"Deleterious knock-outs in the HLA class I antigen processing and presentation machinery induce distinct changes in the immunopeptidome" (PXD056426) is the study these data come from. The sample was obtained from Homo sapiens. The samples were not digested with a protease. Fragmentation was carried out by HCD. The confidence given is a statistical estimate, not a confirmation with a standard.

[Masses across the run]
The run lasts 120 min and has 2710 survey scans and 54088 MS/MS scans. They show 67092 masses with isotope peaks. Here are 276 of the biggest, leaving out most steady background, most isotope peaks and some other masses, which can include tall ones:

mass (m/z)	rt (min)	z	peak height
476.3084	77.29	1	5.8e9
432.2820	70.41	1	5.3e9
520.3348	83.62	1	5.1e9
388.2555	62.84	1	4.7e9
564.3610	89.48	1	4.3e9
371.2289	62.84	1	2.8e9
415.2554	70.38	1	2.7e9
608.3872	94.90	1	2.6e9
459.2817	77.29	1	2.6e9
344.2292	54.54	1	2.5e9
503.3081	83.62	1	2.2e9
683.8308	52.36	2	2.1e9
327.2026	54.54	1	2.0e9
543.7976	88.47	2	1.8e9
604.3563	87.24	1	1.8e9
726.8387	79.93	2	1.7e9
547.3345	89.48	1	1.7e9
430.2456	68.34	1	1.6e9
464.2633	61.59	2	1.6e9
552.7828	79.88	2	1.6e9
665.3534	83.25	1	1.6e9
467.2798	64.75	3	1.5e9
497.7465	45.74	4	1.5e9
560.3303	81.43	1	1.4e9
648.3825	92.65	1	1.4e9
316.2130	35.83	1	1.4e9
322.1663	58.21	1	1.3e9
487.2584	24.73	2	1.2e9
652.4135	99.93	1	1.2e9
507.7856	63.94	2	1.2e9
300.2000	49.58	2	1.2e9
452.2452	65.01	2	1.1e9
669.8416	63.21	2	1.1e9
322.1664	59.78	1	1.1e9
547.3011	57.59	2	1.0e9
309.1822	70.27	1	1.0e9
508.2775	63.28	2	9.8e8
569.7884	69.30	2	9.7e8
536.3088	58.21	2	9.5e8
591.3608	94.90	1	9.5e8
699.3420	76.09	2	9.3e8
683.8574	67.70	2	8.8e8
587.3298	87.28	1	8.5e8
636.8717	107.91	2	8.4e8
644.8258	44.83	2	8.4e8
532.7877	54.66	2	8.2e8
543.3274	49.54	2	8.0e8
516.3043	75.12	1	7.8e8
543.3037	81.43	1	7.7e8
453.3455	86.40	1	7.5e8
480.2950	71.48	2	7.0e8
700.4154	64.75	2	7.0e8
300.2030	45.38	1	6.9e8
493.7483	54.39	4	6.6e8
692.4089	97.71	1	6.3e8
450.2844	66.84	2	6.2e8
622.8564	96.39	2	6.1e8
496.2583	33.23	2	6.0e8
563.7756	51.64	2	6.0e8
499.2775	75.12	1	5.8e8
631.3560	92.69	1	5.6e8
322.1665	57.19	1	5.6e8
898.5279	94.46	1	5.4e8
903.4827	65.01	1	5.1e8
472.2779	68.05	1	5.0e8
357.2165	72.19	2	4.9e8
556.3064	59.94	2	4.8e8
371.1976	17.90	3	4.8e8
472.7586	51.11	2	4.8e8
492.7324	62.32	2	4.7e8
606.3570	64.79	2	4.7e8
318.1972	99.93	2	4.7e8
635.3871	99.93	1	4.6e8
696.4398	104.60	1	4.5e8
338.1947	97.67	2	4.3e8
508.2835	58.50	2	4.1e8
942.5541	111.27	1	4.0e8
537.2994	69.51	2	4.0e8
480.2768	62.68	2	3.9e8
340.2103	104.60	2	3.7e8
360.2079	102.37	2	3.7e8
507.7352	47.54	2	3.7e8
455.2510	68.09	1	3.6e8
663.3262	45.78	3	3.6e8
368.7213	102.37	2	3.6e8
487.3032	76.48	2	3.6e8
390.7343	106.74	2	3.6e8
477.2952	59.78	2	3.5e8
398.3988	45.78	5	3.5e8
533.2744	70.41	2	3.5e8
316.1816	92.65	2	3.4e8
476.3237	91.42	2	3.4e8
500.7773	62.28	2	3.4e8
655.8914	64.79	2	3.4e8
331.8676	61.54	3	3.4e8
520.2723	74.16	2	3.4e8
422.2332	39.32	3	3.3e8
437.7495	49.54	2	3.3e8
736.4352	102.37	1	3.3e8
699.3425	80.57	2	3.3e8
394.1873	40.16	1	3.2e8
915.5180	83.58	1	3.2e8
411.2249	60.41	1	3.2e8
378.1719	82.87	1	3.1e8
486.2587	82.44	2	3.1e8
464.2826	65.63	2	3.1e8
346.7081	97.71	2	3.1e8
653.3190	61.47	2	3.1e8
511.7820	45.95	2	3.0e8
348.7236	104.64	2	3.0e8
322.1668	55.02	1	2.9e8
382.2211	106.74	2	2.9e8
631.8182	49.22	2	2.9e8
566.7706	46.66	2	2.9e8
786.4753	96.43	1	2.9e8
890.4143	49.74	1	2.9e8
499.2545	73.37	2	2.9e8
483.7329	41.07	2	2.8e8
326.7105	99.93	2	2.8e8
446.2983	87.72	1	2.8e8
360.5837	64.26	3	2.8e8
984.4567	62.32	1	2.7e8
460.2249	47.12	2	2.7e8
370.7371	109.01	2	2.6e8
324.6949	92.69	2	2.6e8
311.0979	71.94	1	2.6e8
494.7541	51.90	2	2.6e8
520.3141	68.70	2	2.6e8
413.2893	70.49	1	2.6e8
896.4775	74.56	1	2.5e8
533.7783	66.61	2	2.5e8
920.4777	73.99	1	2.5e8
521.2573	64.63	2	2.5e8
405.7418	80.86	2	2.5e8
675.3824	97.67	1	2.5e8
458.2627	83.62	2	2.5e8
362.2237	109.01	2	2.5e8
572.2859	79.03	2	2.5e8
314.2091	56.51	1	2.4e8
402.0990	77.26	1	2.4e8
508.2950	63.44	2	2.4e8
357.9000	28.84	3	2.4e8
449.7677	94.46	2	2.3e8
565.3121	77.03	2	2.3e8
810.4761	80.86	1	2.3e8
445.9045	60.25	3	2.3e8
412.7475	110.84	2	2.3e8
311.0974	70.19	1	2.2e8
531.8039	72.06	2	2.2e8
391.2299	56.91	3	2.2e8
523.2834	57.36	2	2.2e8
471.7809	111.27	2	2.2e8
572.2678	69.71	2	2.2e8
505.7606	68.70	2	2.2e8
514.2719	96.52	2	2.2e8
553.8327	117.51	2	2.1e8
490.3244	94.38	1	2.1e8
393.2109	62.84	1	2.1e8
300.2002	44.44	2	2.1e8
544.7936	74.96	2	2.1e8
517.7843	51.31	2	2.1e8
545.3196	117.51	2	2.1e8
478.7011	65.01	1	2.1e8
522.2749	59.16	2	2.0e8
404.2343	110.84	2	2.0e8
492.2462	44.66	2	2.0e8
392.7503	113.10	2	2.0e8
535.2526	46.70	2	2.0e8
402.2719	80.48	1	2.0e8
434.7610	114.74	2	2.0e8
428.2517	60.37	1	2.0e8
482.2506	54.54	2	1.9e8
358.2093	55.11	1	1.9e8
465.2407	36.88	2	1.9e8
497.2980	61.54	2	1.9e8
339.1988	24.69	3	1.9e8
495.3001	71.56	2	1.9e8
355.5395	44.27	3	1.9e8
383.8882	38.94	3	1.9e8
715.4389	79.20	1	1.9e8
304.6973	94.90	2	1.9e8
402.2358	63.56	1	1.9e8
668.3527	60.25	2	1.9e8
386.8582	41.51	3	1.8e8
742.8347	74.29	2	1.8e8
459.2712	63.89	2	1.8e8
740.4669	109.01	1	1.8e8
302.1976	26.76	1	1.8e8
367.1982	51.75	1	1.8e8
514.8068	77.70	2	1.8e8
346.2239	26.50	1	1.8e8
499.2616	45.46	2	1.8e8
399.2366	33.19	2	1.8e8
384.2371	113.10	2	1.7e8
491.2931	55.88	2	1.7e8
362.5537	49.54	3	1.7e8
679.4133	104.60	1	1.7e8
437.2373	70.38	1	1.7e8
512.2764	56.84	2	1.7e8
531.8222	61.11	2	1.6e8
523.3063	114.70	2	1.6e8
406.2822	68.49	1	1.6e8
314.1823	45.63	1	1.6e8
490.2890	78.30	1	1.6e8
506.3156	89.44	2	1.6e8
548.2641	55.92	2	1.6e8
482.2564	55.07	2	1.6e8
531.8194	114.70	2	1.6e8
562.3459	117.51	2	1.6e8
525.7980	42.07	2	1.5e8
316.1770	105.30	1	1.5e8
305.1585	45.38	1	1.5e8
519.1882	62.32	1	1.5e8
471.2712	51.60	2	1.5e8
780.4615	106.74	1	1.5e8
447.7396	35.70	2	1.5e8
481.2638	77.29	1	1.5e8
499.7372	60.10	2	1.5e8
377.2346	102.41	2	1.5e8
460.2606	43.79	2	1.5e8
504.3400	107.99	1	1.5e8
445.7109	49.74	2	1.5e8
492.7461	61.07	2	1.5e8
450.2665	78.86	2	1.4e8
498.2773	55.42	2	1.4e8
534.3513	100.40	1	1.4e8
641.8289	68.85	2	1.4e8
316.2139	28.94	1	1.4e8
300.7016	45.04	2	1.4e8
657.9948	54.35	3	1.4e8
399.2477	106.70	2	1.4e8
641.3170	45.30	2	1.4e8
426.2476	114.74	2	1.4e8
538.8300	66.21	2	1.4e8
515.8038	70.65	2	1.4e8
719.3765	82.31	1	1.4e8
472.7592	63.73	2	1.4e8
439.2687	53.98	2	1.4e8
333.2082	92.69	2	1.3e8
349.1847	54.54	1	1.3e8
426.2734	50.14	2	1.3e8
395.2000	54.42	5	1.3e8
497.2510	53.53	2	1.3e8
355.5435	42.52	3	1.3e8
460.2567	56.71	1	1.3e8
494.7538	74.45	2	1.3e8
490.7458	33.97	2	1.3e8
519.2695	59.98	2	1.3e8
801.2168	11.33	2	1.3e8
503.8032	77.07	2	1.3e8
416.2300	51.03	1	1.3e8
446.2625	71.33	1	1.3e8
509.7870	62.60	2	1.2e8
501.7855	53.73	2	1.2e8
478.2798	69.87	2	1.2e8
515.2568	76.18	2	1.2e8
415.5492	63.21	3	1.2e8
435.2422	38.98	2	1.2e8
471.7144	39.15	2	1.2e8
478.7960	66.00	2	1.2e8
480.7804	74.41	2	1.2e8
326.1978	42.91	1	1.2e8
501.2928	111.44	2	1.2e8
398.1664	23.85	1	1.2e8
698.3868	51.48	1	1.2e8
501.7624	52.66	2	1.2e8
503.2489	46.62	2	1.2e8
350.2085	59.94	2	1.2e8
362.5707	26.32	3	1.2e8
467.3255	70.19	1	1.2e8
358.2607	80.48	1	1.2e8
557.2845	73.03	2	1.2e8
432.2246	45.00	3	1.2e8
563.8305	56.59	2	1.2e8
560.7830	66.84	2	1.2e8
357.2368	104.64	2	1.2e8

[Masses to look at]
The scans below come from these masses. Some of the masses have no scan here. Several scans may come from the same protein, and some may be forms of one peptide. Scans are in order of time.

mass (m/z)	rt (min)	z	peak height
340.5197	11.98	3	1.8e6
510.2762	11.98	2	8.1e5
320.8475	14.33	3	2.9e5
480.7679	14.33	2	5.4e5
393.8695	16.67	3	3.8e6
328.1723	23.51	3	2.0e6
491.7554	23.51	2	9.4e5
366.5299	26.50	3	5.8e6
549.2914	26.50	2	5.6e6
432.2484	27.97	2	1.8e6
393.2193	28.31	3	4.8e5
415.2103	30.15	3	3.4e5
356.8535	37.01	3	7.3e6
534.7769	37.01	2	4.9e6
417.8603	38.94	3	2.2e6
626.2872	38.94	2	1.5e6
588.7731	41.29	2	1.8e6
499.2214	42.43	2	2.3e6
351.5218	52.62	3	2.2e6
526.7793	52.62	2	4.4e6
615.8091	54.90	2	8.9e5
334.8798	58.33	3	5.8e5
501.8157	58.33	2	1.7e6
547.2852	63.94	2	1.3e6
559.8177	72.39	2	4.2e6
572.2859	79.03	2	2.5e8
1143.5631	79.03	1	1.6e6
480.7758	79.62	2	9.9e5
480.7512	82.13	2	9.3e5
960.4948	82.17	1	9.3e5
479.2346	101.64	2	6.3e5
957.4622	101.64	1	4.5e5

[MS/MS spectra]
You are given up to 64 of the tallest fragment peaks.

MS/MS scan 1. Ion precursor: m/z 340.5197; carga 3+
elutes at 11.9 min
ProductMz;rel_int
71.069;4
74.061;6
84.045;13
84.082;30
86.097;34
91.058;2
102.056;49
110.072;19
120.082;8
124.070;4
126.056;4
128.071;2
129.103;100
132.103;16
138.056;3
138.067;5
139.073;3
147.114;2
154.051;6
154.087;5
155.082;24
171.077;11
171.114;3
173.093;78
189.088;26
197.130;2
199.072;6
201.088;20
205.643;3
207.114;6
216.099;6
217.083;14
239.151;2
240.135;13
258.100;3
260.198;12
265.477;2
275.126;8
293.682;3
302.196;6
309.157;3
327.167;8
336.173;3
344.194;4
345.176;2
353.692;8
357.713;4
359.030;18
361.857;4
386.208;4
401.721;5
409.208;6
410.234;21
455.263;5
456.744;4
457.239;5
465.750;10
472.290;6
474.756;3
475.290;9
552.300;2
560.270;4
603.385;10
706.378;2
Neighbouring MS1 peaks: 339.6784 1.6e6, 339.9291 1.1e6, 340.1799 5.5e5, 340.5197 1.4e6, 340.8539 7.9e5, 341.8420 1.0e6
Peak assignments:
m/z 132.10: y1 +L
m/z 260.20: y2 +K
m/z 475.29: y4 +SQ
m/z 603.39: y5 +K
m/z 302.20: y5(2+)
m/z 410.23: y7(2+) +SE
m/z 474.76: y8(2+) +E
m/z 201.09: b2 +AE
m/z 293.68: y5-NH3(2+)
m/z 357.71: y6-H2O(2+)
m/z 401.72: y7-NH3(2+)
m/z 465.75: y8-H2O(2+)
m/z 173.09: a2
m/z 327.17: int SEK-H2O
m/z 344.19: int KSQ
m/z 345.18: int SEK
m/z 472.29: int KSQK
m/z 84.05: imm(E-H2O)
m/z 84.08: imm(K-NH3)
m/z 86.10: imm(L/I)
m/z 102.06: imm(E)
First choice: AESEKSQKL (very high, 99%)

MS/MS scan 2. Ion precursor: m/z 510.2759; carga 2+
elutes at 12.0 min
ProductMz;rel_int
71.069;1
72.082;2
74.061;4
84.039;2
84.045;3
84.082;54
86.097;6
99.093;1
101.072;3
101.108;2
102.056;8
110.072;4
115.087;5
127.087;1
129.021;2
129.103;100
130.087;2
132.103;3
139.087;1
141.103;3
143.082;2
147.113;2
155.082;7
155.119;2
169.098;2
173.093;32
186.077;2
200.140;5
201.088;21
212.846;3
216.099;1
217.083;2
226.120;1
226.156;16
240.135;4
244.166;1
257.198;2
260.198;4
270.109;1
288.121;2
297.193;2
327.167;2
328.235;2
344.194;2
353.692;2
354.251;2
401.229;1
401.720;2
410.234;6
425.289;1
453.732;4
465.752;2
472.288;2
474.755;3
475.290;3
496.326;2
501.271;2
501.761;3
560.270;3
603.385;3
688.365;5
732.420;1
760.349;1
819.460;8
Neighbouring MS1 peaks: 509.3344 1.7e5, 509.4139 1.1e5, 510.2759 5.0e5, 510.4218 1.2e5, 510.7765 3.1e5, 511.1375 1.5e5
The same neutral mass as scan 1, in a different charge state and at about the same time. The peaks in common include scan 1's b2, y1, y2, y4, y5, y7(2+) and y8(2+).
Peak assignments:
m/z 132.10: y1 +L
m/z 260.20: y2 +K
m/z 475.29: y4 +SQ
m/z 603.39: y5 +K
m/z 819.46: y7 +SE
m/z 410.23: y7(2+)
m/z 474.76: y8(2+) +E
m/z 201.09: b2 +AE
m/z 288.12: b3 +S
m/z 760.35: b7
m/z 401.23: y7-H2O(2+)
m/z 401.72: y7-NH3(2+)
m/z 465.75: y8-H2O(2+)
m/z 270.11: b3-H2O
m/z 173.09: a2
m/z 501.27: precursor-H2O(2+)
m/z 501.76: precursor-NH3(2+)
m/z 344.19: int KSQ
m/z 472.29: int KSQK
m/z 84.05: imm(E-H2O)
m/z 84.08: imm(K-NH3)
m/z 86.10: imm(L/I)
m/z 101.07: imm(Q)
m/z 101.11: imm(K)
m/z 102.06: imm(E)
First choice: AESEKSQKL (very high, 99%)

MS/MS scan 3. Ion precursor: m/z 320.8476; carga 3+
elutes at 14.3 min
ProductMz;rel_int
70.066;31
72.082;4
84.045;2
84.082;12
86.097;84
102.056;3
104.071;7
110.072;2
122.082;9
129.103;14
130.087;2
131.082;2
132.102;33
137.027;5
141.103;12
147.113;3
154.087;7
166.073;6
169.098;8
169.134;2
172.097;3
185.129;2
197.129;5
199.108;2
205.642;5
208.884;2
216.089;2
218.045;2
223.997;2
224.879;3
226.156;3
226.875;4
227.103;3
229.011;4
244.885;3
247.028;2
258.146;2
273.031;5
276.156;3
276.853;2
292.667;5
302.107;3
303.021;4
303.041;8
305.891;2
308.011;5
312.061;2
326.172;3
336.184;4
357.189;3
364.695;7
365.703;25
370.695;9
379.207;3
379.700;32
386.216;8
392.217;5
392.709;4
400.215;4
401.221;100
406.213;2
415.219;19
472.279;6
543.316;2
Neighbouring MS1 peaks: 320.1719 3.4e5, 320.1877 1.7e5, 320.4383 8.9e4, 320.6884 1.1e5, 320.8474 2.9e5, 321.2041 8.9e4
Peak assignments:
m/z 132.10: y1 +L
m/z 292.67: b5(2+)
m/z 336.18: b6(2+) +S
m/z 379.70: b7(2+) +S
m/z 415.22: b8(2+) +A
m/z 185.13: y2-H2O
m/z 370.70: b7-H2O(2+)
m/z 406.21: b8-H2O(2+)
m/z 357.19: int AER
m/z 84.05: imm(E-H2O)
m/z 86.10: imm(L/I)
m/z 102.06: imm(E)
First choice: RAAERSSAL (high, 90%); alternatively RPRSSSGTL (very low, 5%)

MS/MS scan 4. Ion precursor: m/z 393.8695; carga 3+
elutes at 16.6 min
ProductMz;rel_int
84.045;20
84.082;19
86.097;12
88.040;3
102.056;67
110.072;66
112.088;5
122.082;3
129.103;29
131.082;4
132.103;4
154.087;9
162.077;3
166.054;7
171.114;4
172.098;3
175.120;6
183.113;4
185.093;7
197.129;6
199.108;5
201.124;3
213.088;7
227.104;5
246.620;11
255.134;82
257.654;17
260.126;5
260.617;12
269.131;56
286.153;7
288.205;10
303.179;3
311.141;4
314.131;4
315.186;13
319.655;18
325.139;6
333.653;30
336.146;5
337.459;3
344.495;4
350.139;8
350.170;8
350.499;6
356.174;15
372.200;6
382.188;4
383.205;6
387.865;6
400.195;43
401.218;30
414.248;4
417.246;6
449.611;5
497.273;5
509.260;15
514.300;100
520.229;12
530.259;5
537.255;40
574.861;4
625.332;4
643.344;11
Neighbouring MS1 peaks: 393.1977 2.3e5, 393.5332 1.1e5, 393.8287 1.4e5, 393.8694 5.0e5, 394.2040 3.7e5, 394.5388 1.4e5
Peak assignments:
m/z 132.10: y1 +L
m/z 288.21: y2 +R
m/z 417.25: y3 +E
m/z 514.30: y4 +P
m/z 257.65: y4(2+)
m/z 643.34: y5 +E
m/z 286.15: b2 +RE
m/z 400.20: b3 +N
m/z 537.26: b4 +H
m/z 269.13: b4(2+)
m/z 333.65: b5(2+) +E
m/z 497.27: y4-NH3
m/z 625.33: y5-H2O
m/z 382.19: b3-H2O
m/z 520.23: b4-NH3
m/z 260.13: b4-H2O(2+)
m/z 260.62: b4-NH3(2+)
m/z 325.14: b5-NH3(2+)
m/z 372.20: a3
m/z 509.26: a4
m/z 387.87: precursor-H2O(3+)
m/z 199.11: int EP-CO
m/z 227.10: int EP
m/z 383.21: int PER
m/z 84.05: imm(E-H2O)
m/z 86.10: imm(L/I)
m/z 102.06: imm(E)
m/z 110.07: imm(H)
m/z 112.09: imm(R-NH3)
First choice: RENHEPERL (very high, 99%)

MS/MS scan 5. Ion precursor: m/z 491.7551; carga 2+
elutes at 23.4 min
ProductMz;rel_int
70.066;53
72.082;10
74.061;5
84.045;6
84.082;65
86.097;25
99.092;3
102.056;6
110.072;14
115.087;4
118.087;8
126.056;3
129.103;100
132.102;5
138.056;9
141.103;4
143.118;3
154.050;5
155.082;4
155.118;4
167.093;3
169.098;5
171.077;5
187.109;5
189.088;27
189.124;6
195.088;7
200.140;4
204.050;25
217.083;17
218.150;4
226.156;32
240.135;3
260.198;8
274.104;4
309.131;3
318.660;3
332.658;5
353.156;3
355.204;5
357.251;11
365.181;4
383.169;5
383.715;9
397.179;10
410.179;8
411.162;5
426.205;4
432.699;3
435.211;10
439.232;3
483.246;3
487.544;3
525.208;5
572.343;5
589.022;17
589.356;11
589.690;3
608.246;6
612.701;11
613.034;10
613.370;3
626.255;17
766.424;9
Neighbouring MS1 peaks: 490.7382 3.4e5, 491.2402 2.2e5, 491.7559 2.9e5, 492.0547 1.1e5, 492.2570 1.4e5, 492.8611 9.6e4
Peak assignments:
m/z 132.10: y1 +L
m/z 260.20: y2 +K
m/z 357.25: y3 +P
m/z 572.34: y5 +NT
m/z 355.20: y6(2+) +H
m/z 766.42: y7 +G
m/z 383.72: y7(2+)
m/z 217.08: b2 +SE
m/z 274.10: b3 +G
m/z 411.16: b4 +H
m/z 525.21: b5 +N
m/z 626.26: b6 +T
m/z 426.21: b8(2+) +PK
m/z 439.23: y8-H2O(2+)
m/z 608.25: b6-H2O
m/z 353.16: b7-H2O(2+)
m/z 189.09: a2
m/z 383.17: a4
m/z 309.13: int GHN
m/z 410.18: int GHNT
m/z 70.07: imm(P)
m/z 74.06: imm(T)
m/z 84.05: imm(E-H2O)
m/z 84.08: imm(K-NH3)
m/z 86.10: imm(L/I)
m/z 102.06: imm(E)
m/z 110.07: imm(H)
First choice: SEGHNTPKL (very high, 99%)

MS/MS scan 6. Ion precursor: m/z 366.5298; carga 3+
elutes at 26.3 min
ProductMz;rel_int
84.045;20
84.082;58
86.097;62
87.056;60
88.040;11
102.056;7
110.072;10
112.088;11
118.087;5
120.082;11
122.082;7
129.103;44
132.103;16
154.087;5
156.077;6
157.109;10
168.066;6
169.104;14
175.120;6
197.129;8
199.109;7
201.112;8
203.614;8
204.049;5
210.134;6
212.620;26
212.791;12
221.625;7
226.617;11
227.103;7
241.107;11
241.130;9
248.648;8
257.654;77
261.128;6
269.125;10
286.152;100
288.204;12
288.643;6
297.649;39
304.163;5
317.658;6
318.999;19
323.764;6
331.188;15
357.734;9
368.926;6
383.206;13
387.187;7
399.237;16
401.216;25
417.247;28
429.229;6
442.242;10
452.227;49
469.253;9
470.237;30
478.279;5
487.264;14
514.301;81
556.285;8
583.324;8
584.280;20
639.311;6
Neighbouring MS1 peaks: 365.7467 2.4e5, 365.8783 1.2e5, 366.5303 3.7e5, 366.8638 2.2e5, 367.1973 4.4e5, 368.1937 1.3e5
Peak assignments:
m/z 132.10: y1 +L
m/z 288.20: y2 +R
m/z 417.25: y3 +E
m/z 514.30: y4 +P
m/z 257.65: y4(2+)
m/z 286.15: b2 +RE
m/z 383.21: b3 +P
m/z 470.24: b4 +S
m/z 584.28: b5 +N
m/z 399.24: y3-H2O
m/z 248.65: y4-H2O(2+)
m/z 269.13: b2-NH3
m/z 452.23: b4-H2O
m/z 226.62: b4-H2O(2+)
m/z 442.24: a4
m/z 556.29: a5
m/z 199.11: int EP-CO
m/z 227.10: int EP
m/z 84.05: imm(E-H2O)
m/z 86.10: imm(L/I)
m/z 87.06: imm(N)
m/z 102.06: imm(E)
m/z 112.09: imm(R-NH3)
First choice: REPSNPERL (very high, 99%)

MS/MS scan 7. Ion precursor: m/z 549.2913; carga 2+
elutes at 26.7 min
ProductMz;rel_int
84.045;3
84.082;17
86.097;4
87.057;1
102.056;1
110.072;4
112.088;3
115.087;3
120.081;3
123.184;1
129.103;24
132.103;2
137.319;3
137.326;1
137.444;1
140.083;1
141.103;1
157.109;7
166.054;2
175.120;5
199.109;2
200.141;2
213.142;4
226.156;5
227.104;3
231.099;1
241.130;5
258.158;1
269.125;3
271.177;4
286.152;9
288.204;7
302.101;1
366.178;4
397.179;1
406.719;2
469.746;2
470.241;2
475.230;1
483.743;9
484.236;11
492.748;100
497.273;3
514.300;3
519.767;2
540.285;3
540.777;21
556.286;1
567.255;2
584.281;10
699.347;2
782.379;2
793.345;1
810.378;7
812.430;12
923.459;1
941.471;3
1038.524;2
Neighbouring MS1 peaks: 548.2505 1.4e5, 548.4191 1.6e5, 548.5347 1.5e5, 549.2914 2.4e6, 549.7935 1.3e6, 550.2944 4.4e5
Same neutral mass as scan 6, at another charge and at about the same time. Recurring here: scan 6's b2, b4, b5, y1, y2 and y4.
Peak assignments:
m/z 132.10: y1 +L
m/z 288.20: y2 +R
m/z 514.30: y4 +PE
m/z 812.43: y7 +PSN
m/z 406.72: y7(2+)
m/z 941.47: y8 +E
m/z 286.15: b2 +RE
m/z 470.24: b4 +PS
m/z 584.28: b5 +N
m/z 810.38: b7 +PE
m/z 483.74: b8(2+) +R
m/z 271.18: y2-NH3
m/z 497.27: y4-NH3
m/z 923.46: y8-H2O
m/z 269.13: b2-NH3
m/z 366.18: b3-NH3
m/z 567.26: b5-NH3
m/z 793.35: b7-NH3
m/z 397.18: b7-NH3(2+)
m/z 475.23: b8-NH3(2+)
m/z 258.16: a2
m/z 556.29: a5
m/z 782.38: a7
m/z 540.29: precursor-H2O(2+)
m/z 540.78: precursor-NH3(2+)
m/z 84.05: imm(E-H2O)
m/z 86.10: imm(L/I)
m/z 87.06: imm(N)
m/z 102.06: imm(E)
m/z 112.09: imm(R-NH3)
First choice: REPSNPERL (very high, 99%)

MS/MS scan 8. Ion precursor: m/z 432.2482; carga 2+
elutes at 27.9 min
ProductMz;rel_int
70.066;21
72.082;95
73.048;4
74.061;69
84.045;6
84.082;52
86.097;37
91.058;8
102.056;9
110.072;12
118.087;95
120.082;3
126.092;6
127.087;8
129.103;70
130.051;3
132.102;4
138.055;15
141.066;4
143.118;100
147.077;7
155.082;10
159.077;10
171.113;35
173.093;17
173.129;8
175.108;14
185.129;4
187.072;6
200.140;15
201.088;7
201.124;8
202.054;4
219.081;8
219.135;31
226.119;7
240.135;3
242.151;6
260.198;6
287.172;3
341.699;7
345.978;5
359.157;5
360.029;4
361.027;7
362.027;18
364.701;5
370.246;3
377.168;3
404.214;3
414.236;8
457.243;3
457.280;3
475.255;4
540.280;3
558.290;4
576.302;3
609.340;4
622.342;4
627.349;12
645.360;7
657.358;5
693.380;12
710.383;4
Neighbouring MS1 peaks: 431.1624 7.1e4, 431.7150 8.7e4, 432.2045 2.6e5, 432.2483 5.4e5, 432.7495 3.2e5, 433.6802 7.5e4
Peak assignments:
m/z 118.09: y1 +V
m/z 219.14: y2 +T
m/z 622.34: y6
m/z 693.38: y7 +A
m/z 171.11: b2 +GL
m/z 242.15: b3 +A
m/z 370.25: b4 +K
m/z 457.28: b5 +S
m/z 645.36: b7 +ST
m/z 201.12: y2-H2O
m/z 627.35: b7-H2O
m/z 364.70: b8-H2O(2+)
m/z 143.12: a2
m/z 185.13: int LA
m/z 200.14: int AK
m/z 287.17: int AKS
m/z 377.17: int SSTT
m/z 404.21: int KSST
m/z 72.08: imm(V)
m/z 74.06: imm(T)
m/z 84.08: imm(K-NH3)
m/z 86.10: imm(L/I)
First choice: GLAKSSTTV (very high, 99%)

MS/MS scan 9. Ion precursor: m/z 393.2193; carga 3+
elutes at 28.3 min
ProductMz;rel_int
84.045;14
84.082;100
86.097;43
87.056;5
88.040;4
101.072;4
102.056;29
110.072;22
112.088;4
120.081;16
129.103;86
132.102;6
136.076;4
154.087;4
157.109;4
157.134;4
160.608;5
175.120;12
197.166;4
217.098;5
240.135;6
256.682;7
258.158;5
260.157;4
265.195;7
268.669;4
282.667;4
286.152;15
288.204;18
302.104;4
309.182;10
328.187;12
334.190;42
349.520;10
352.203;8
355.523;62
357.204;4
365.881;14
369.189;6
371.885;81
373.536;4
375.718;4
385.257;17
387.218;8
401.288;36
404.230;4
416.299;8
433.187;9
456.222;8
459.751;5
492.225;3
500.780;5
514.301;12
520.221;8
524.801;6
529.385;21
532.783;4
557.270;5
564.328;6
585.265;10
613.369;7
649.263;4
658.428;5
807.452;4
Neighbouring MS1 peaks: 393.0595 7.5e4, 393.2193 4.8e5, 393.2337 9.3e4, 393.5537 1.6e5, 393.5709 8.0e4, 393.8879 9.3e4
Peak assignments:
m/z 132.10: y1 +I
m/z 288.20: y2 +R
m/z 401.29: y3 +I
m/z 529.39: y4 +K
m/z 265.20: y4(2+)
m/z 658.43: y5 +E
m/z 286.15: b2 +RE
m/z 433.19: b3 +M(+15.99)
m/z 217.10: b3(2+)
m/z 520.22: b4 +S
m/z 649.26: b5 +E
m/z 256.68: y4-NH3(2+)
m/z 369.19: b3-CH4SO
m/z 456.22: b4-CH4SO
m/z 585.27: b5-CH4SO
m/z 258.16: a2
m/z 492.23: a4
m/z 371.89: precursor-CH4SO(3+)
m/z 387.22: precursor-H2O(3+)
m/z 84.05: imm(E-H2O)
m/z 84.08: imm(K-NH3)
m/z 86.10: imm(L/I)
m/z 102.06: imm(E)
m/z 112.09: imm(R-NH3)
First choice: REM(+15.99)SEKIRI (very high, 99%)

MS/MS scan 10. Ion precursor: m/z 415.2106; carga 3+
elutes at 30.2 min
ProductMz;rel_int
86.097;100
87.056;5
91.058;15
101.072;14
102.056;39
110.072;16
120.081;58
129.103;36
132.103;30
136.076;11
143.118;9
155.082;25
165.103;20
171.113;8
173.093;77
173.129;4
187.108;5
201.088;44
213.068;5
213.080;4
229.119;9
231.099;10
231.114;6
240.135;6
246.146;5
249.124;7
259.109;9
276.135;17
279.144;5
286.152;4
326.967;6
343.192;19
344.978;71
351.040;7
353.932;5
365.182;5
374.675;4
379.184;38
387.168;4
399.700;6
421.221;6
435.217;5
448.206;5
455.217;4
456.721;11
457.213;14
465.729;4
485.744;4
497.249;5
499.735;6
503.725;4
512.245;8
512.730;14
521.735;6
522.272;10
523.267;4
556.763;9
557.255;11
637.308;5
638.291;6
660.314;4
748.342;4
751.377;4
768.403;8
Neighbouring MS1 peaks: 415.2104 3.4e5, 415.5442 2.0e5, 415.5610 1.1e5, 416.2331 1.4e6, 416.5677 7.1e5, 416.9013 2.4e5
Peak assignments:
m/z 132.10: y1 +L
m/z 246.15: y2 +N
m/z 512.25: y4 +HE
m/z 768.40: y6 +KQ
m/z 522.27: y8(2+) +FQ
m/z 201.09: b2 +AE
m/z 435.22: b7(2+)
m/z 499.74: b8(2+) +E
m/z 556.76: b9(2+) +N
m/z 229.12: y2-NH3
m/z 751.38: y6-NH3
m/z 173.09: a2
m/z 276.14: int FQ
m/z 523.27: int KQHE
m/z 86.10: imm(L/I)
m/z 87.06: imm(N)
m/z 101.07: imm(Q)
m/z 102.06: imm(E)
m/z 110.07: imm(H)
m/z 120.08: imm(F)
First choice: AEFQKQHENL (very high, 99%)

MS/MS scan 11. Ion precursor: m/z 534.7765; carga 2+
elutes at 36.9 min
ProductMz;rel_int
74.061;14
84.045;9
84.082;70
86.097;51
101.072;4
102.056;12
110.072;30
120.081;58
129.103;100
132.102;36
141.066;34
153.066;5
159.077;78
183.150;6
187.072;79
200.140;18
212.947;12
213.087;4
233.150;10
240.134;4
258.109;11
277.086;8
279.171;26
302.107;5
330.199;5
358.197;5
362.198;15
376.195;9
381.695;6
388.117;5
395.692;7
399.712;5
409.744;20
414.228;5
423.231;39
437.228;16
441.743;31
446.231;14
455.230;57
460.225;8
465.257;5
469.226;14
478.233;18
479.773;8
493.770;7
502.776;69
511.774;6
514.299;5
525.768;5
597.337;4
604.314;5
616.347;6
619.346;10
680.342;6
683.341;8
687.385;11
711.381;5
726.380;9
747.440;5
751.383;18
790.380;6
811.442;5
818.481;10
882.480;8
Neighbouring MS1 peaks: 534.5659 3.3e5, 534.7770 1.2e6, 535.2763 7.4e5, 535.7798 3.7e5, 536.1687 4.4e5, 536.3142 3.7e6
Peak assignments:
m/z 132.10: y1 +L
m/z 279.17: y2 +F
m/z 683.34: y5 +KM(+15.99)E
m/z 811.44: y6 +K
m/z 882.48: y7 +A
m/z 441.74: y7(2+)
m/z 187.07: b2 +GE
m/z 258.11: b3 +A
m/z 514.30: b5 +KK
m/z 790.38: b7 +M(+15.99)E
m/z 395.69: b7(2+)
m/z 469.23: b8(2+) +F
m/z 619.35: y5-CH4SO
m/z 747.44: y6-CH4SO
m/z 818.48: y7-CH4SO
m/z 409.74: y7-CH4SO(2+)
m/z 597.34: b6-CH4SO
m/z 726.38: b7-CH4SO
m/z 460.23: b8-H2O(2+)
m/z 159.08: a2
m/z 502.78: precursor-CH4SO(2+)
m/z 525.77: precursor-H2O(2+)
m/z 84.05: imm(E-H2O)
m/z 84.08: imm(K-NH3)
m/z 86.10: imm(L/I)
m/z 102.06: imm(E)
m/z 120.08: imm(F)
First choice: GEAKKM(+15.99)EFL (very high, 99%)

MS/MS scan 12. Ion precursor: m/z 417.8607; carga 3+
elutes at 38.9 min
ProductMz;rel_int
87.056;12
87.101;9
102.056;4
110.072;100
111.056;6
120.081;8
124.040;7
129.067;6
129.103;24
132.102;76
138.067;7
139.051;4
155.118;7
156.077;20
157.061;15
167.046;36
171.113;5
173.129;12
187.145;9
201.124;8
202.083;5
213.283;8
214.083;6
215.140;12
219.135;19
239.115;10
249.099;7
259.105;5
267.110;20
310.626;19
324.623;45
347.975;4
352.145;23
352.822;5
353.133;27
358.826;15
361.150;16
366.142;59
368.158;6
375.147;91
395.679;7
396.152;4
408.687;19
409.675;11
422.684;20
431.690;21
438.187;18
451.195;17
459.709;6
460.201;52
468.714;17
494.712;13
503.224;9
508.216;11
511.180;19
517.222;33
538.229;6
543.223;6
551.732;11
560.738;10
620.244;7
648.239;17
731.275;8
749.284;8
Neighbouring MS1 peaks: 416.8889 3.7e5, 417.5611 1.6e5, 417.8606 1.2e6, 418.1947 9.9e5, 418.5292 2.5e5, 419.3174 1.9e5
Peak assignments:
m/z 132.10: y1 +L
m/z 219.14: y2 +S
m/z 267.11: b2 +HE
m/z 396.15: b3 +E
m/z 511.18: b4 +D
m/z 648.24: b5 +H
m/z 324.62: b5(2+)
m/z 749.28: b6 +T
m/z 375.15: b6(2+)
m/z 431.69: b7(2+) +L
m/z 460.20: b8(2+) +G
m/z 517.22: b9(2+) +N
m/z 560.74: b10(2+) +S
m/z 201.12: y2-H2O
m/z 249.10: b2-H2O
m/z 731.28: b6-H2O
m/z 366.14: b6-H2O(2+)
m/z 422.68: b7-H2O(2+)
m/z 451.20: b8-H2O(2+)
m/z 508.22: b9-H2O(2+)
m/z 551.73: b10-H2O(2+)
m/z 239.12: a2
m/z 368.16: a3
m/z 620.24: a5
m/z 171.11: int LG
m/z 187.15: int TL-CO
m/z 202.08: int NS
m/z 215.14: int TL
m/z 259.11: int GNS
m/z 87.06: imm(N)
m/z 102.06: imm(E)
m/z 110.07: imm(H)
First choice: HEEDHTLGNSL (very high, 99%)

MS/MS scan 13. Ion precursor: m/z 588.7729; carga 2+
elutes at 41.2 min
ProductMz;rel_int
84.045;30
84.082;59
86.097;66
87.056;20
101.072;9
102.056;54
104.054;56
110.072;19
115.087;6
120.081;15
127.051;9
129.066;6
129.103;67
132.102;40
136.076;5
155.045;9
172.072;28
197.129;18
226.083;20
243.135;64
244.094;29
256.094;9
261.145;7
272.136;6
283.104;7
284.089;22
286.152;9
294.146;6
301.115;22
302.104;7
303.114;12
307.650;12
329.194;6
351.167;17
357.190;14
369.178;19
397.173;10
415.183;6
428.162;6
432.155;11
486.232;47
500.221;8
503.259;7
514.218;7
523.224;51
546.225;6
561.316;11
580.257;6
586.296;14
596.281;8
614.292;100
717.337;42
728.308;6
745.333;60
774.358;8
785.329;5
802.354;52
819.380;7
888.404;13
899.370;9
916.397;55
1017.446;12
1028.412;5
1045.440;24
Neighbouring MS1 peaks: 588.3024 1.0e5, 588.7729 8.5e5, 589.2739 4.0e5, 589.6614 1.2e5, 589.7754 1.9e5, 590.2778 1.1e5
Peak assignments:
m/z 132.10: y1 +L
m/z 261.15: y2 +E
m/z 286.15: b2 +RE
m/z 357.19: b3 +A
m/z 486.23: b4 +E
m/z 614.29: b5 +Q
m/z 307.65: b5(2+)
m/z 745.33: b6 +M
m/z 802.35: b7 +G
m/z 916.40: b8 +N
m/z 1045.44: b9 +E
m/z 523.22: b9(2+)
m/z 243.14: y2-H2O
m/z 415.18: y4-NH3
m/z 546.23: y5-NH3
m/z 596.28: b5-H2O
m/z 728.31: b6-NH3
m/z 785.33: b7-NH3
m/z 899.37: b8-NH3
m/z 1028.41: b9-NH3
m/z 514.22: b9-H2O(2+)
m/z 329.19: a3
m/z 586.30: a5
m/z 717.34: a6
m/z 774.36: a7
m/z 888.40: a8
m/z 1017.45: a9
m/z 580.26: precursor-NH3(2+)
m/z 172.07: int GN
m/z 226.08: int NE-H2O
m/z 244.09: int NE
m/z 283.10: int GNE-H2O
m/z 301.12: int GNE
m/z 303.11: int MGN
m/z 432.16: int MGNE
m/z 84.05: imm(E-H2O)
m/z 86.10: imm(L/I)
m/z 87.06: imm(N)
m/z 101.07: imm(Q)
m/z 102.06: imm(E)
m/z 104.05: imm(M)
First choice: REAEQMGNEL (very high, 99%)

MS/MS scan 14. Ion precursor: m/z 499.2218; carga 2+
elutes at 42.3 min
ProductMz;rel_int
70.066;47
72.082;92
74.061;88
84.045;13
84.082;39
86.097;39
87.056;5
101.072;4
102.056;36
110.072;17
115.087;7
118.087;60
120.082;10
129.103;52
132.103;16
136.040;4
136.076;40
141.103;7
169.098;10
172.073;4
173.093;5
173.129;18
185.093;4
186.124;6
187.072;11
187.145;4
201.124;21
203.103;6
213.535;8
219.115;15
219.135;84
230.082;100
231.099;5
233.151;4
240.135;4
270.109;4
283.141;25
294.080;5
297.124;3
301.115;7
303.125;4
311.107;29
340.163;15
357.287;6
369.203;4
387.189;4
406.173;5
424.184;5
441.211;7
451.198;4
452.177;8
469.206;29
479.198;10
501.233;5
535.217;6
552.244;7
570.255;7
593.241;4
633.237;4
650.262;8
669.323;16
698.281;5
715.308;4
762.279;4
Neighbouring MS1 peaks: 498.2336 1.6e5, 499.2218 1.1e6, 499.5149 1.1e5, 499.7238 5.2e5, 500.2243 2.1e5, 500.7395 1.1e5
Peak assignments:
m/z 118.09: y1 +V
m/z 219.14: y2 +T
m/z 311.11: b2 +YM(+15.99)
m/z 479.20: b4 +PA
m/z 593.24: b5 +N
m/z 650.26: b6 +G
m/z 201.12: y2-H2O
m/z 387.19: y4-H2O
m/z 501.23: y5-H2O
m/z 669.32: y7-H2O
m/z 633.24: b6-NH3
m/z 715.31: b7-CH4SO
m/z 762.28: b7-NH3
m/z 283.14: int PAN
m/z 301.12: int NGE
m/z 340.16: int PANG
m/z 469.21: int PANGE
m/z 570.26: int PANGET
m/z 70.07: imm(P)
m/z 72.08: imm(V)
m/z 74.06: imm(T)
m/z 84.05: imm(E-H2O)
m/z 87.06: imm(N)
m/z 102.06: imm(E)
m/z 136.08: imm(Y)
First choice: YM(+15.99)PANGETV (very high, 99%)

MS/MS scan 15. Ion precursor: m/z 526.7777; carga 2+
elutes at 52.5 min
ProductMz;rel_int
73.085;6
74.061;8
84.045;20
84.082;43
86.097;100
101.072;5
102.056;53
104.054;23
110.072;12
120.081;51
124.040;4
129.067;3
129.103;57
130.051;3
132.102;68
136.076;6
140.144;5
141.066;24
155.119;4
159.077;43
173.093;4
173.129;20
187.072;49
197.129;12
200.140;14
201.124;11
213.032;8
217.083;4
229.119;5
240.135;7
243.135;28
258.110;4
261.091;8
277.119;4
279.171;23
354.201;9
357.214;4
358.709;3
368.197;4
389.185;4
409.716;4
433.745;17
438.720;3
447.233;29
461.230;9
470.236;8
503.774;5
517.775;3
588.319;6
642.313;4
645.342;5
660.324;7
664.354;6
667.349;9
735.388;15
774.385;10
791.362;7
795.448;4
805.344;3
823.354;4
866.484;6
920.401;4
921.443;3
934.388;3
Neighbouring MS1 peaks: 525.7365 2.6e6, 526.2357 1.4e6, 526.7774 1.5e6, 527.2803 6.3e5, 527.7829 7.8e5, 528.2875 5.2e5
Against scan 11, the neutral mass is about 16.00 Da lighter. The peaks in common include scan 11's b2, b3, y1 and y2. Shifted by that mass, divided by the ion's charge: scan 11's b7 to 774.39, b8(2+) to 461.23, y5 to 667.35, y6 to 795.45, y7 to 866.48.
Peak assignments:
m/z 132.10: y1 +L
m/z 279.17: y2 +F
m/z 667.35: y5 +KME
m/z 795.45: y6 +K
m/z 866.48: y7 +A
m/z 433.75: y7(2+)
m/z 187.07: b2 +GE
m/z 258.11: b3 +A
m/z 645.34: b6 +KKM
m/z 774.39: b7 +E
m/z 461.23: b8(2+) +F
m/z 368.20: b4-H2O
m/z 159.08: a2
m/z 517.78: precursor-H2O(2+)
m/z 200.14: int AK
m/z 261.09: int ME
m/z 277.12: int EF
m/z 389.19: int KME
m/z 84.05: imm(E-H2O)
m/z 84.08: imm(K-NH3)
m/z 86.10: imm(L/I)
m/z 102.06: imm(E)
m/z 104.05: imm(M)
m/z 120.08: imm(F)
First choice: GEAKKMEFL (very high, 99%)

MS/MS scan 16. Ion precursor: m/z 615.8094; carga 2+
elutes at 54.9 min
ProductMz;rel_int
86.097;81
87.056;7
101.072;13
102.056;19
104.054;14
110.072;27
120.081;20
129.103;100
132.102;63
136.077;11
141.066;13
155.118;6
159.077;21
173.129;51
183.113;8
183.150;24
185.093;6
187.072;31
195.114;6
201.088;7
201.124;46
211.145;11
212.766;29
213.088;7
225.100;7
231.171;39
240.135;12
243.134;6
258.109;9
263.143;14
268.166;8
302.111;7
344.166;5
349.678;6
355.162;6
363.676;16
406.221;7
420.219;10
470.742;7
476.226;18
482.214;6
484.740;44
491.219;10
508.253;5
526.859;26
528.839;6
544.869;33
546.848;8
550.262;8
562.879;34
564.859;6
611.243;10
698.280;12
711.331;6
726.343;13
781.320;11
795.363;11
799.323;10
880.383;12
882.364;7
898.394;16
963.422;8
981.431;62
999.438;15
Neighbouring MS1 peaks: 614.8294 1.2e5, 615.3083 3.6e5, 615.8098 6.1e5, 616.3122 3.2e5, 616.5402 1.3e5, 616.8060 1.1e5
Peak assignments:
m/z 132.10: y1 +L
m/z 263.14: y2 +M
m/z 726.34: b6
m/z 363.68: b6(2+)
m/z 420.22: b7(2+) +L
m/z 484.74: b8(2+) +E
m/z 550.26: b9(2+) +M
m/z 240.14: b2-H2O
m/z 355.16: b6-NH3(2+)
m/z 476.23: b8-NH3(2+)
m/z 86.10: imm(L/I)
m/z 102.06: imm(E)
m/z 104.05: imm(M)
m/z 110.07: imm(H)
First choice: KETETHLEML (high, 90%)

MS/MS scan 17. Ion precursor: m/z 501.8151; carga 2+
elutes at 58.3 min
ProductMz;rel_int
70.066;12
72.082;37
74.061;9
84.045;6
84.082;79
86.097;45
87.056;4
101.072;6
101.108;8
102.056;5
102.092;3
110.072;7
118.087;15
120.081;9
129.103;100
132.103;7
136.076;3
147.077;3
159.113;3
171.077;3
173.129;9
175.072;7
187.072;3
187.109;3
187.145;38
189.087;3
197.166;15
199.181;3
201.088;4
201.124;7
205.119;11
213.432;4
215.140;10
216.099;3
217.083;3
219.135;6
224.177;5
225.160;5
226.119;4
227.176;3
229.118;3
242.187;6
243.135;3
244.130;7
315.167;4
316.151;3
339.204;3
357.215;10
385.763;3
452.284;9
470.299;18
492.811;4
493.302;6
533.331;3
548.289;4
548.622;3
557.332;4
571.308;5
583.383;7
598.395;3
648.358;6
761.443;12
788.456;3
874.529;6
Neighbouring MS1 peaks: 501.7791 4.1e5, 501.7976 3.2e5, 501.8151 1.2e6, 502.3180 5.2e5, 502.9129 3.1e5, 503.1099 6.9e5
Peak assignments:
m/z 118.09: y1 +V
m/z 205.12: y2 +S
m/z 533.33: y5 +KIS
m/z 648.36: y6 +D
m/z 761.44: y7 +L
m/z 874.53: y8 +L
m/z 242.19: b2 +KL
m/z 470.30: b4 +LD
m/z 598.40: b5 +K
m/z 187.11: y2-H2O
m/z 224.18: b2-H2O
m/z 225.16: b2-NH3
m/z 452.28: b4-H2O
m/z 101.11: a1
m/z 492.81: precursor-H2O(2+)
m/z 493.30: precursor-NH3(2+)
m/z 357.22: int LDK
m/z 72.08: imm(V)
m/z 84.08: imm(K-NH3)
m/z 86.10: imm(L/I)
First choice: KLLDKISSV (very high, 99%)

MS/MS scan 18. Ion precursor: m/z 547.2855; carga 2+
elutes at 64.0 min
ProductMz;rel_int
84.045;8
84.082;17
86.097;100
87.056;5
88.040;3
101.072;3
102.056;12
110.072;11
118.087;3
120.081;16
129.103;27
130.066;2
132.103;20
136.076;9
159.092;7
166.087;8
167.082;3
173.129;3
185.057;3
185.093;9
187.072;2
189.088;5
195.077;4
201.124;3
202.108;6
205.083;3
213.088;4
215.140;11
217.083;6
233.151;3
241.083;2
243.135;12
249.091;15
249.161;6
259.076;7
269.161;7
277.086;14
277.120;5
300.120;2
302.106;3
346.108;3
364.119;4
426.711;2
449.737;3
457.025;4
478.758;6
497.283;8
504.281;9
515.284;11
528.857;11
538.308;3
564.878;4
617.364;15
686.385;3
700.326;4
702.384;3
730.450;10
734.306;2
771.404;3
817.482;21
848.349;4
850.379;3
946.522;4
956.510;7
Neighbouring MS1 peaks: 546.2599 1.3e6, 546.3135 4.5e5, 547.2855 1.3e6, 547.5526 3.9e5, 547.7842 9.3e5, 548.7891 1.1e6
Peak assignments:
m/z 132.10: y1 +L
m/z 504.28: y4 +RSE
m/z 617.36: y5 +I
m/z 730.45: y6 +I
m/z 817.48: y7 +S
m/z 946.52: y8 +E
m/z 277.09: b2 +M(+15.99)E
m/z 364.12: b3 +S
m/z 243.14: y2-H2O
m/z 213.09: b2-CH4SO
m/z 259.08: b2-H2O
m/z 300.12: b3-CH4SO
m/z 346.11: b3-H2O
m/z 249.09: a2
m/z 515.28: precursor-CH4SO(2+)
m/z 173.13: int SI-CO
m/z 189.09: int ES-CO
m/z 201.12: int SI
m/z 217.08: int ES
m/z 84.05: imm(E-H2O)
m/z 86.10: imm(L/I)
m/z 102.06: imm(E)
First choice: M(+15.99)ESIIRSEL (very high, 99%)

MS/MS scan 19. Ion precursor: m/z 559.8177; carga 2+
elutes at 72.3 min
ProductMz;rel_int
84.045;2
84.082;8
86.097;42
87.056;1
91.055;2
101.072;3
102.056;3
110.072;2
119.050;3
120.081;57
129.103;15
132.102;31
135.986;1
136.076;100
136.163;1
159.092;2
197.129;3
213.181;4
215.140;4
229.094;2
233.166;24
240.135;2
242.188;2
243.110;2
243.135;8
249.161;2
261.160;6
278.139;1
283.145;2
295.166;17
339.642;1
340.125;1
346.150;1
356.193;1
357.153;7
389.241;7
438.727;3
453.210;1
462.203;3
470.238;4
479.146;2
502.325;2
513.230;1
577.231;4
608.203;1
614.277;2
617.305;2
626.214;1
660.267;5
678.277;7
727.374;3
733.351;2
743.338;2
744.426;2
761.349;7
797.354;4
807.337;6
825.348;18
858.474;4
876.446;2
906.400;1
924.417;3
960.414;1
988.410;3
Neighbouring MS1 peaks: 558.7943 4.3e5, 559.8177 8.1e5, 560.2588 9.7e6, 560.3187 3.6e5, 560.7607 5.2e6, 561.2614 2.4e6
Peak assignments:
m/z 132.10: y1 +L
m/z 389.24: y3 +KE
m/z 502.33: y4 +I
m/z 744.43: y6 +NQ
m/z 261.16: b2 +FL
m/z 617.31: b5 +NNQ
m/z 243.14: y2-H2O
m/z 233.17: a2
m/z 356.19: int NQI
m/z 357.15: int NNQ
m/z 470.24: int LNNQ
m/z 84.05: imm(E-H2O)
m/z 84.08: imm(K-NH3)
m/z 86.10: imm(L/I)
m/z 87.06: imm(N)
m/z 101.07: imm(Q)
m/z 102.06: imm(E)
m/z 120.08: imm(F)
First choice: FLNNQIKEL (moderate, 70%); alternatively IFNNQLKEL (very low, 30%)
Likely also present: KAM(+15.99)DDTFYL, charge 2, m/z 560.26; its peaks: y2 295.17, b4 462.20, b5 577.23, b6 678.28, b7 825.35, b8 988.41

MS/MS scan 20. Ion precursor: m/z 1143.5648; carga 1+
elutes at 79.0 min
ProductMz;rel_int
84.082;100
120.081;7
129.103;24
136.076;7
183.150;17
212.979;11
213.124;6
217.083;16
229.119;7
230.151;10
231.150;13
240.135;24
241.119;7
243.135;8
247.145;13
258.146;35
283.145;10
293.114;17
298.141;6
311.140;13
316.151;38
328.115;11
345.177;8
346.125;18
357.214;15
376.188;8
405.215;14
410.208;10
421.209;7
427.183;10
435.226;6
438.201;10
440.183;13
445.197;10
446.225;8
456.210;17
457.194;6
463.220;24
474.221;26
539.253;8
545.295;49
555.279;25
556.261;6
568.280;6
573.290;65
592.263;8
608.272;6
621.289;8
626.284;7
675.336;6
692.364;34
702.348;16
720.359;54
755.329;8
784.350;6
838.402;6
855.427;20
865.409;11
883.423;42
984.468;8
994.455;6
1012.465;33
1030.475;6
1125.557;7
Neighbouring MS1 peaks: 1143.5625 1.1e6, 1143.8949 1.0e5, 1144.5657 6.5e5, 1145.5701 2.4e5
Peak assignments:
m/z 258.15: b2 +KE
m/z 345.18: b3 +S
m/z 474.22: b4 +E
m/z 573.29: b5 +V
m/z 720.36: b6 +F
m/z 883.42: b7 +Y
m/z 1012.47: b8 +E
m/z 243.14: y2-H2O
m/z 456.21: b4-H2O
m/z 457.19: b4-NH3
m/z 555.28: b5-H2O
m/z 556.26: b5-NH3
m/z 702.35: b6-H2O
m/z 865.41: b7-H2O
m/z 994.46: b8-H2O
m/z 230.15: a2
m/z 446.23: a4
m/z 545.30: a5
m/z 692.36: a6
m/z 855.43: a7
m/z 984.47: a8
m/z 1125.56: precursor-H2O
m/z 298.14: int SEV-H2O
m/z 316.15: int SEV
m/z 328.12: int ESE-H2O
m/z 346.13: int ESE
m/z 376.19: int EVF
m/z 410.21: int VFY
m/z 440.18: int FYE
m/z 445.20: int ESEV
m/z 463.22: int SEVF
m/z 539.25: int EVFY
m/z 84.08: imm(K-NH3)
m/z 120.08: imm(F)
m/z 136.08: imm(Y)
First choice: KESEVFYEL (very high, 99%)

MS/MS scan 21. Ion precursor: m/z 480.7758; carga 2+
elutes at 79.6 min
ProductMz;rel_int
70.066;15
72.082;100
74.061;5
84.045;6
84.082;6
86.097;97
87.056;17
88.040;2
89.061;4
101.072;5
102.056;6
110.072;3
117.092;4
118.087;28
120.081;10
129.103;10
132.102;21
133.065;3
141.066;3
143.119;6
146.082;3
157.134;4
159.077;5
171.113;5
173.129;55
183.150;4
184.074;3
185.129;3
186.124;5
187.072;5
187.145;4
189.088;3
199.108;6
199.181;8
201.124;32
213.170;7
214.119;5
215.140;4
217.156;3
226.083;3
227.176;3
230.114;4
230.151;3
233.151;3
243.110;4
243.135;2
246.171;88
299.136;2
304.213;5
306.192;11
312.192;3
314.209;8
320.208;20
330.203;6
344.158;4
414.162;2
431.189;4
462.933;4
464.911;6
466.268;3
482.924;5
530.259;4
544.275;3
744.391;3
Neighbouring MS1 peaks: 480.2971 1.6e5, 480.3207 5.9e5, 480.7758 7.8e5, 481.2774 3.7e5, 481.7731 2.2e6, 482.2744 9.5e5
Peak assignments:
m/z 118.09: y1 +V
m/z 217.16: y2 +V
m/z 201.12: b2 +SL
m/z 314.21: b3 +I
m/z 744.39: b7
m/z 173.13: a2
m/z 186.12: int NV-CO
m/z 189.09: int ST
m/z 199.18: int LI-CO
m/z 214.12: int NV
m/z 227.18: int LI
m/z 230.11: int TQ
m/z 243.11: int QN
m/z 344.16: int TQN
m/z 431.19: int STQN
m/z 72.08: imm(V)
m/z 74.06: imm(T)
m/z 84.05: imm(Q-NH3)
m/z 86.10: imm(L/I)
m/z 87.06: imm(N)
m/z 101.07: imm(Q)
First choice: SLISTQNVV (high, 85%)

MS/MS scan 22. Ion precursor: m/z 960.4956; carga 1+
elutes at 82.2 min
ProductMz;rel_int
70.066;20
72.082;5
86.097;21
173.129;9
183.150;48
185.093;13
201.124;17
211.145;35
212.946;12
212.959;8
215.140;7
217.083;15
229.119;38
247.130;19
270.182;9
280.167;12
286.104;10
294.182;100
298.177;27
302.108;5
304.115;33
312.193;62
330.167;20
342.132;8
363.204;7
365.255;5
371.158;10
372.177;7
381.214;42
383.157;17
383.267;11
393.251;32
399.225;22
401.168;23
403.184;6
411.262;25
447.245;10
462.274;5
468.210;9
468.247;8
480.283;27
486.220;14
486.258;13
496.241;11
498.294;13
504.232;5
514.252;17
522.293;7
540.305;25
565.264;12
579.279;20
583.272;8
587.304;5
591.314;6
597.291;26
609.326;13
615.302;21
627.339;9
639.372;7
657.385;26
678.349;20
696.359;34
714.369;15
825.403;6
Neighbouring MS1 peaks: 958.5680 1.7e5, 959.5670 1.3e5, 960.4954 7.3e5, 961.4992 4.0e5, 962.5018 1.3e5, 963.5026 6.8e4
Peak assignments:
m/z 247.13: y2 +EV
m/z 447.25: y4 +TV
m/z 657.39: y6 +PI
m/z 217.08: b2 +SE
m/z 304.12: b3 +S
m/z 401.17: b4 +P
m/z 514.25: b5 +I
m/z 615.30: b6 +T
m/z 714.37: b7 +V
m/z 229.12: y2-H2O
m/z 639.37: y6-H2O
m/z 383.16: b4-H2O
m/z 496.24: b5-H2O
m/z 597.29: b6-H2O
m/z 696.36: b7-H2O
m/z 825.40: b8-H2O
m/z 486.26: a5
m/z 587.30: a6
m/z 280.17: int SPI-H2O
m/z 294.18: int PIT-H2O
m/z 298.18: int SPI
m/z 312.19: int PIT
m/z 330.17: int TVE
m/z 399.23: int SPIT
m/z 411.26: int PITV
m/z 540.31: int PITVE
m/z 70.07: imm(P)
m/z 72.08: imm(V)
m/z 86.10: imm(L/I)
First choice: SESPITVEV (very high, 99%)

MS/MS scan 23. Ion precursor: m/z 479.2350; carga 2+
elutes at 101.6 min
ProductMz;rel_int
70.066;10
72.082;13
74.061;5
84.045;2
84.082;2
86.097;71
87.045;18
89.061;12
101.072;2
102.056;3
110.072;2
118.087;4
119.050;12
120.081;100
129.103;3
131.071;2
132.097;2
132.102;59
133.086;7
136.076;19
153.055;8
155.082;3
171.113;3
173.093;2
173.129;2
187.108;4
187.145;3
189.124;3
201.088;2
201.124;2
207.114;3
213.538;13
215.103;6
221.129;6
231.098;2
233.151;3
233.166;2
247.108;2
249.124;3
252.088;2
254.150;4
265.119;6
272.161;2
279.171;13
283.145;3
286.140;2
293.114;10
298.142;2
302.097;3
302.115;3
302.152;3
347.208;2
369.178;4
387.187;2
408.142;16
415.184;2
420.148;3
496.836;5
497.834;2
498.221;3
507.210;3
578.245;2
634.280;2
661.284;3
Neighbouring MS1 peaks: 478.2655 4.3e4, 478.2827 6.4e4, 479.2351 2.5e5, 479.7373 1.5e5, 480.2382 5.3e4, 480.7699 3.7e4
Peak assignments:
m/z 132.10: y1 +L
m/z 279.17: y2 +F
m/z 293.11: b2 +YE
m/z 408.14: b3 +D
m/z 507.21: b4 +V
m/z 578.25: b5 +A
m/z 661.28: b6-H2O
m/z 265.12: a2
m/z 155.08: int AT-H2O
m/z 171.11: int VA
m/z 173.09: int AT
m/z 187.11: int DV-CO
m/z 215.10: int DV
m/z 221.13: int TF-CO
m/z 249.12: int TF
m/z 254.15: int VAT-H2O
m/z 272.16: int VAT
m/z 286.14: int DVA
m/z 387.19: int DVAT
m/z 415.18: int EDVA
m/z 72.08: imm(V)
m/z 74.06: imm(T)
m/z 84.05: imm(E-H2O)
m/z 86.10: imm(L/I)
m/z 102.06: imm(E)
m/z 120.08: imm(F)
m/z 136.08: imm(Y)
First choice: YEDVATFL (very high, 98%)

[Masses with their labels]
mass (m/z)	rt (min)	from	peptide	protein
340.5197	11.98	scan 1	AESEKSQKL	NUMA1
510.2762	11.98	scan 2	AESEKSQKL	NUMA1
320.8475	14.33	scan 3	RAAERSSAL	NUMA1
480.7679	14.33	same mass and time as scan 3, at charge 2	RAAERSSAL	NUMA1
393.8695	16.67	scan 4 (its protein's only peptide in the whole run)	RENHEPERL	EPC2 (rests on one peptide)
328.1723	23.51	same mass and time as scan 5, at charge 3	SEGHNTPKL	MORC4
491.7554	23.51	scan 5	SEGHNTPKL	MORC4
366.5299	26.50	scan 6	REPSNPERL	EIF4B
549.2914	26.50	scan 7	REPSNPERL	EIF4B
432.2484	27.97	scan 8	GLAKSSTTV	CUL4B
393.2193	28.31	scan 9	REM(+15.99)SEKIRI	KIAA0586
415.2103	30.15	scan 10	AEFQKQHENL	HDAC9
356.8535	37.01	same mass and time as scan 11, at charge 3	GEAKKM(+15.99)EFL	INTS11
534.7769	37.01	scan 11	GEAKKM(+15.99)EFL	INTS11
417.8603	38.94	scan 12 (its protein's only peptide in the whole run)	HEEDHTLGNSL	POLR1D (rests on one peptide)
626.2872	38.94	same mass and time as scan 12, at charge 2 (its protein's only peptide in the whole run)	HEEDHTLGNSL	POLR1D (rests on one peptide)
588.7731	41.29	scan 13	REAEQMGNEL	NUMA1
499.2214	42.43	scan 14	YM(+15.99)PANGETV	INTS11
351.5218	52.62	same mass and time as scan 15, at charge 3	GEAKKMEFL	INTS11
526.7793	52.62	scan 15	GEAKKMEFL	INTS11
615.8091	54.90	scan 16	KETETHLEML	MORC4
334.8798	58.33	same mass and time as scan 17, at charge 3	KLLDKISSV	SPG11
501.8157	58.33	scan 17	KLLDKISSV	SPG11
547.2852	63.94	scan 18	M(+15.99)ESIIRSEL	FOXO3
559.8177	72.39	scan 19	FLNNQIKEL (uncertain)	SPG11, if the peptide is right
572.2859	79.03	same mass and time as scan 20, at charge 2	KESEVFYEL	HIF1A
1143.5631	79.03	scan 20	KESEVFYEL	HIF1A
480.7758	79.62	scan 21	SLISTQNVV	FOXO3
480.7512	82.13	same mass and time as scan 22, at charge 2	SESPITVEV	TCAF1
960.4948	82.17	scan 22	SESPITVEV	TCAF1
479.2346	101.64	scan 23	YEDVATFL	SNRNP200
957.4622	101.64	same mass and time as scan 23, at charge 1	YEDVATFL	SNRNP200

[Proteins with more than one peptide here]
- Scans 1, 2, 3 and 13: 3 peptides of Nuclear mitotic apparatus protein 1 (NUMA1, Q14980). These scans cover residues 972-981, 1257-1265 and 1282-1290 of its 2115 residues.
- Scans 5 and 16: 2 peptides of MORC family CW-type zinc finger protein 4 (MORC4, Q8TE76). These scans cover residues 755-763 and 861-870 of its 937 residues.
- Scans 11, 14 and 15: 2 peptides of Integrator complex subunit 11 (INTS11, Q5TA45). These scans cover residues 415-423 and 436-444 of its 600 residues.
- Scans 18 and 21: 2 peptides of Forkhead box protein O3 (FOXO3, O43524). These scans cover residues 624-632 and 644-652 of its 673 residues.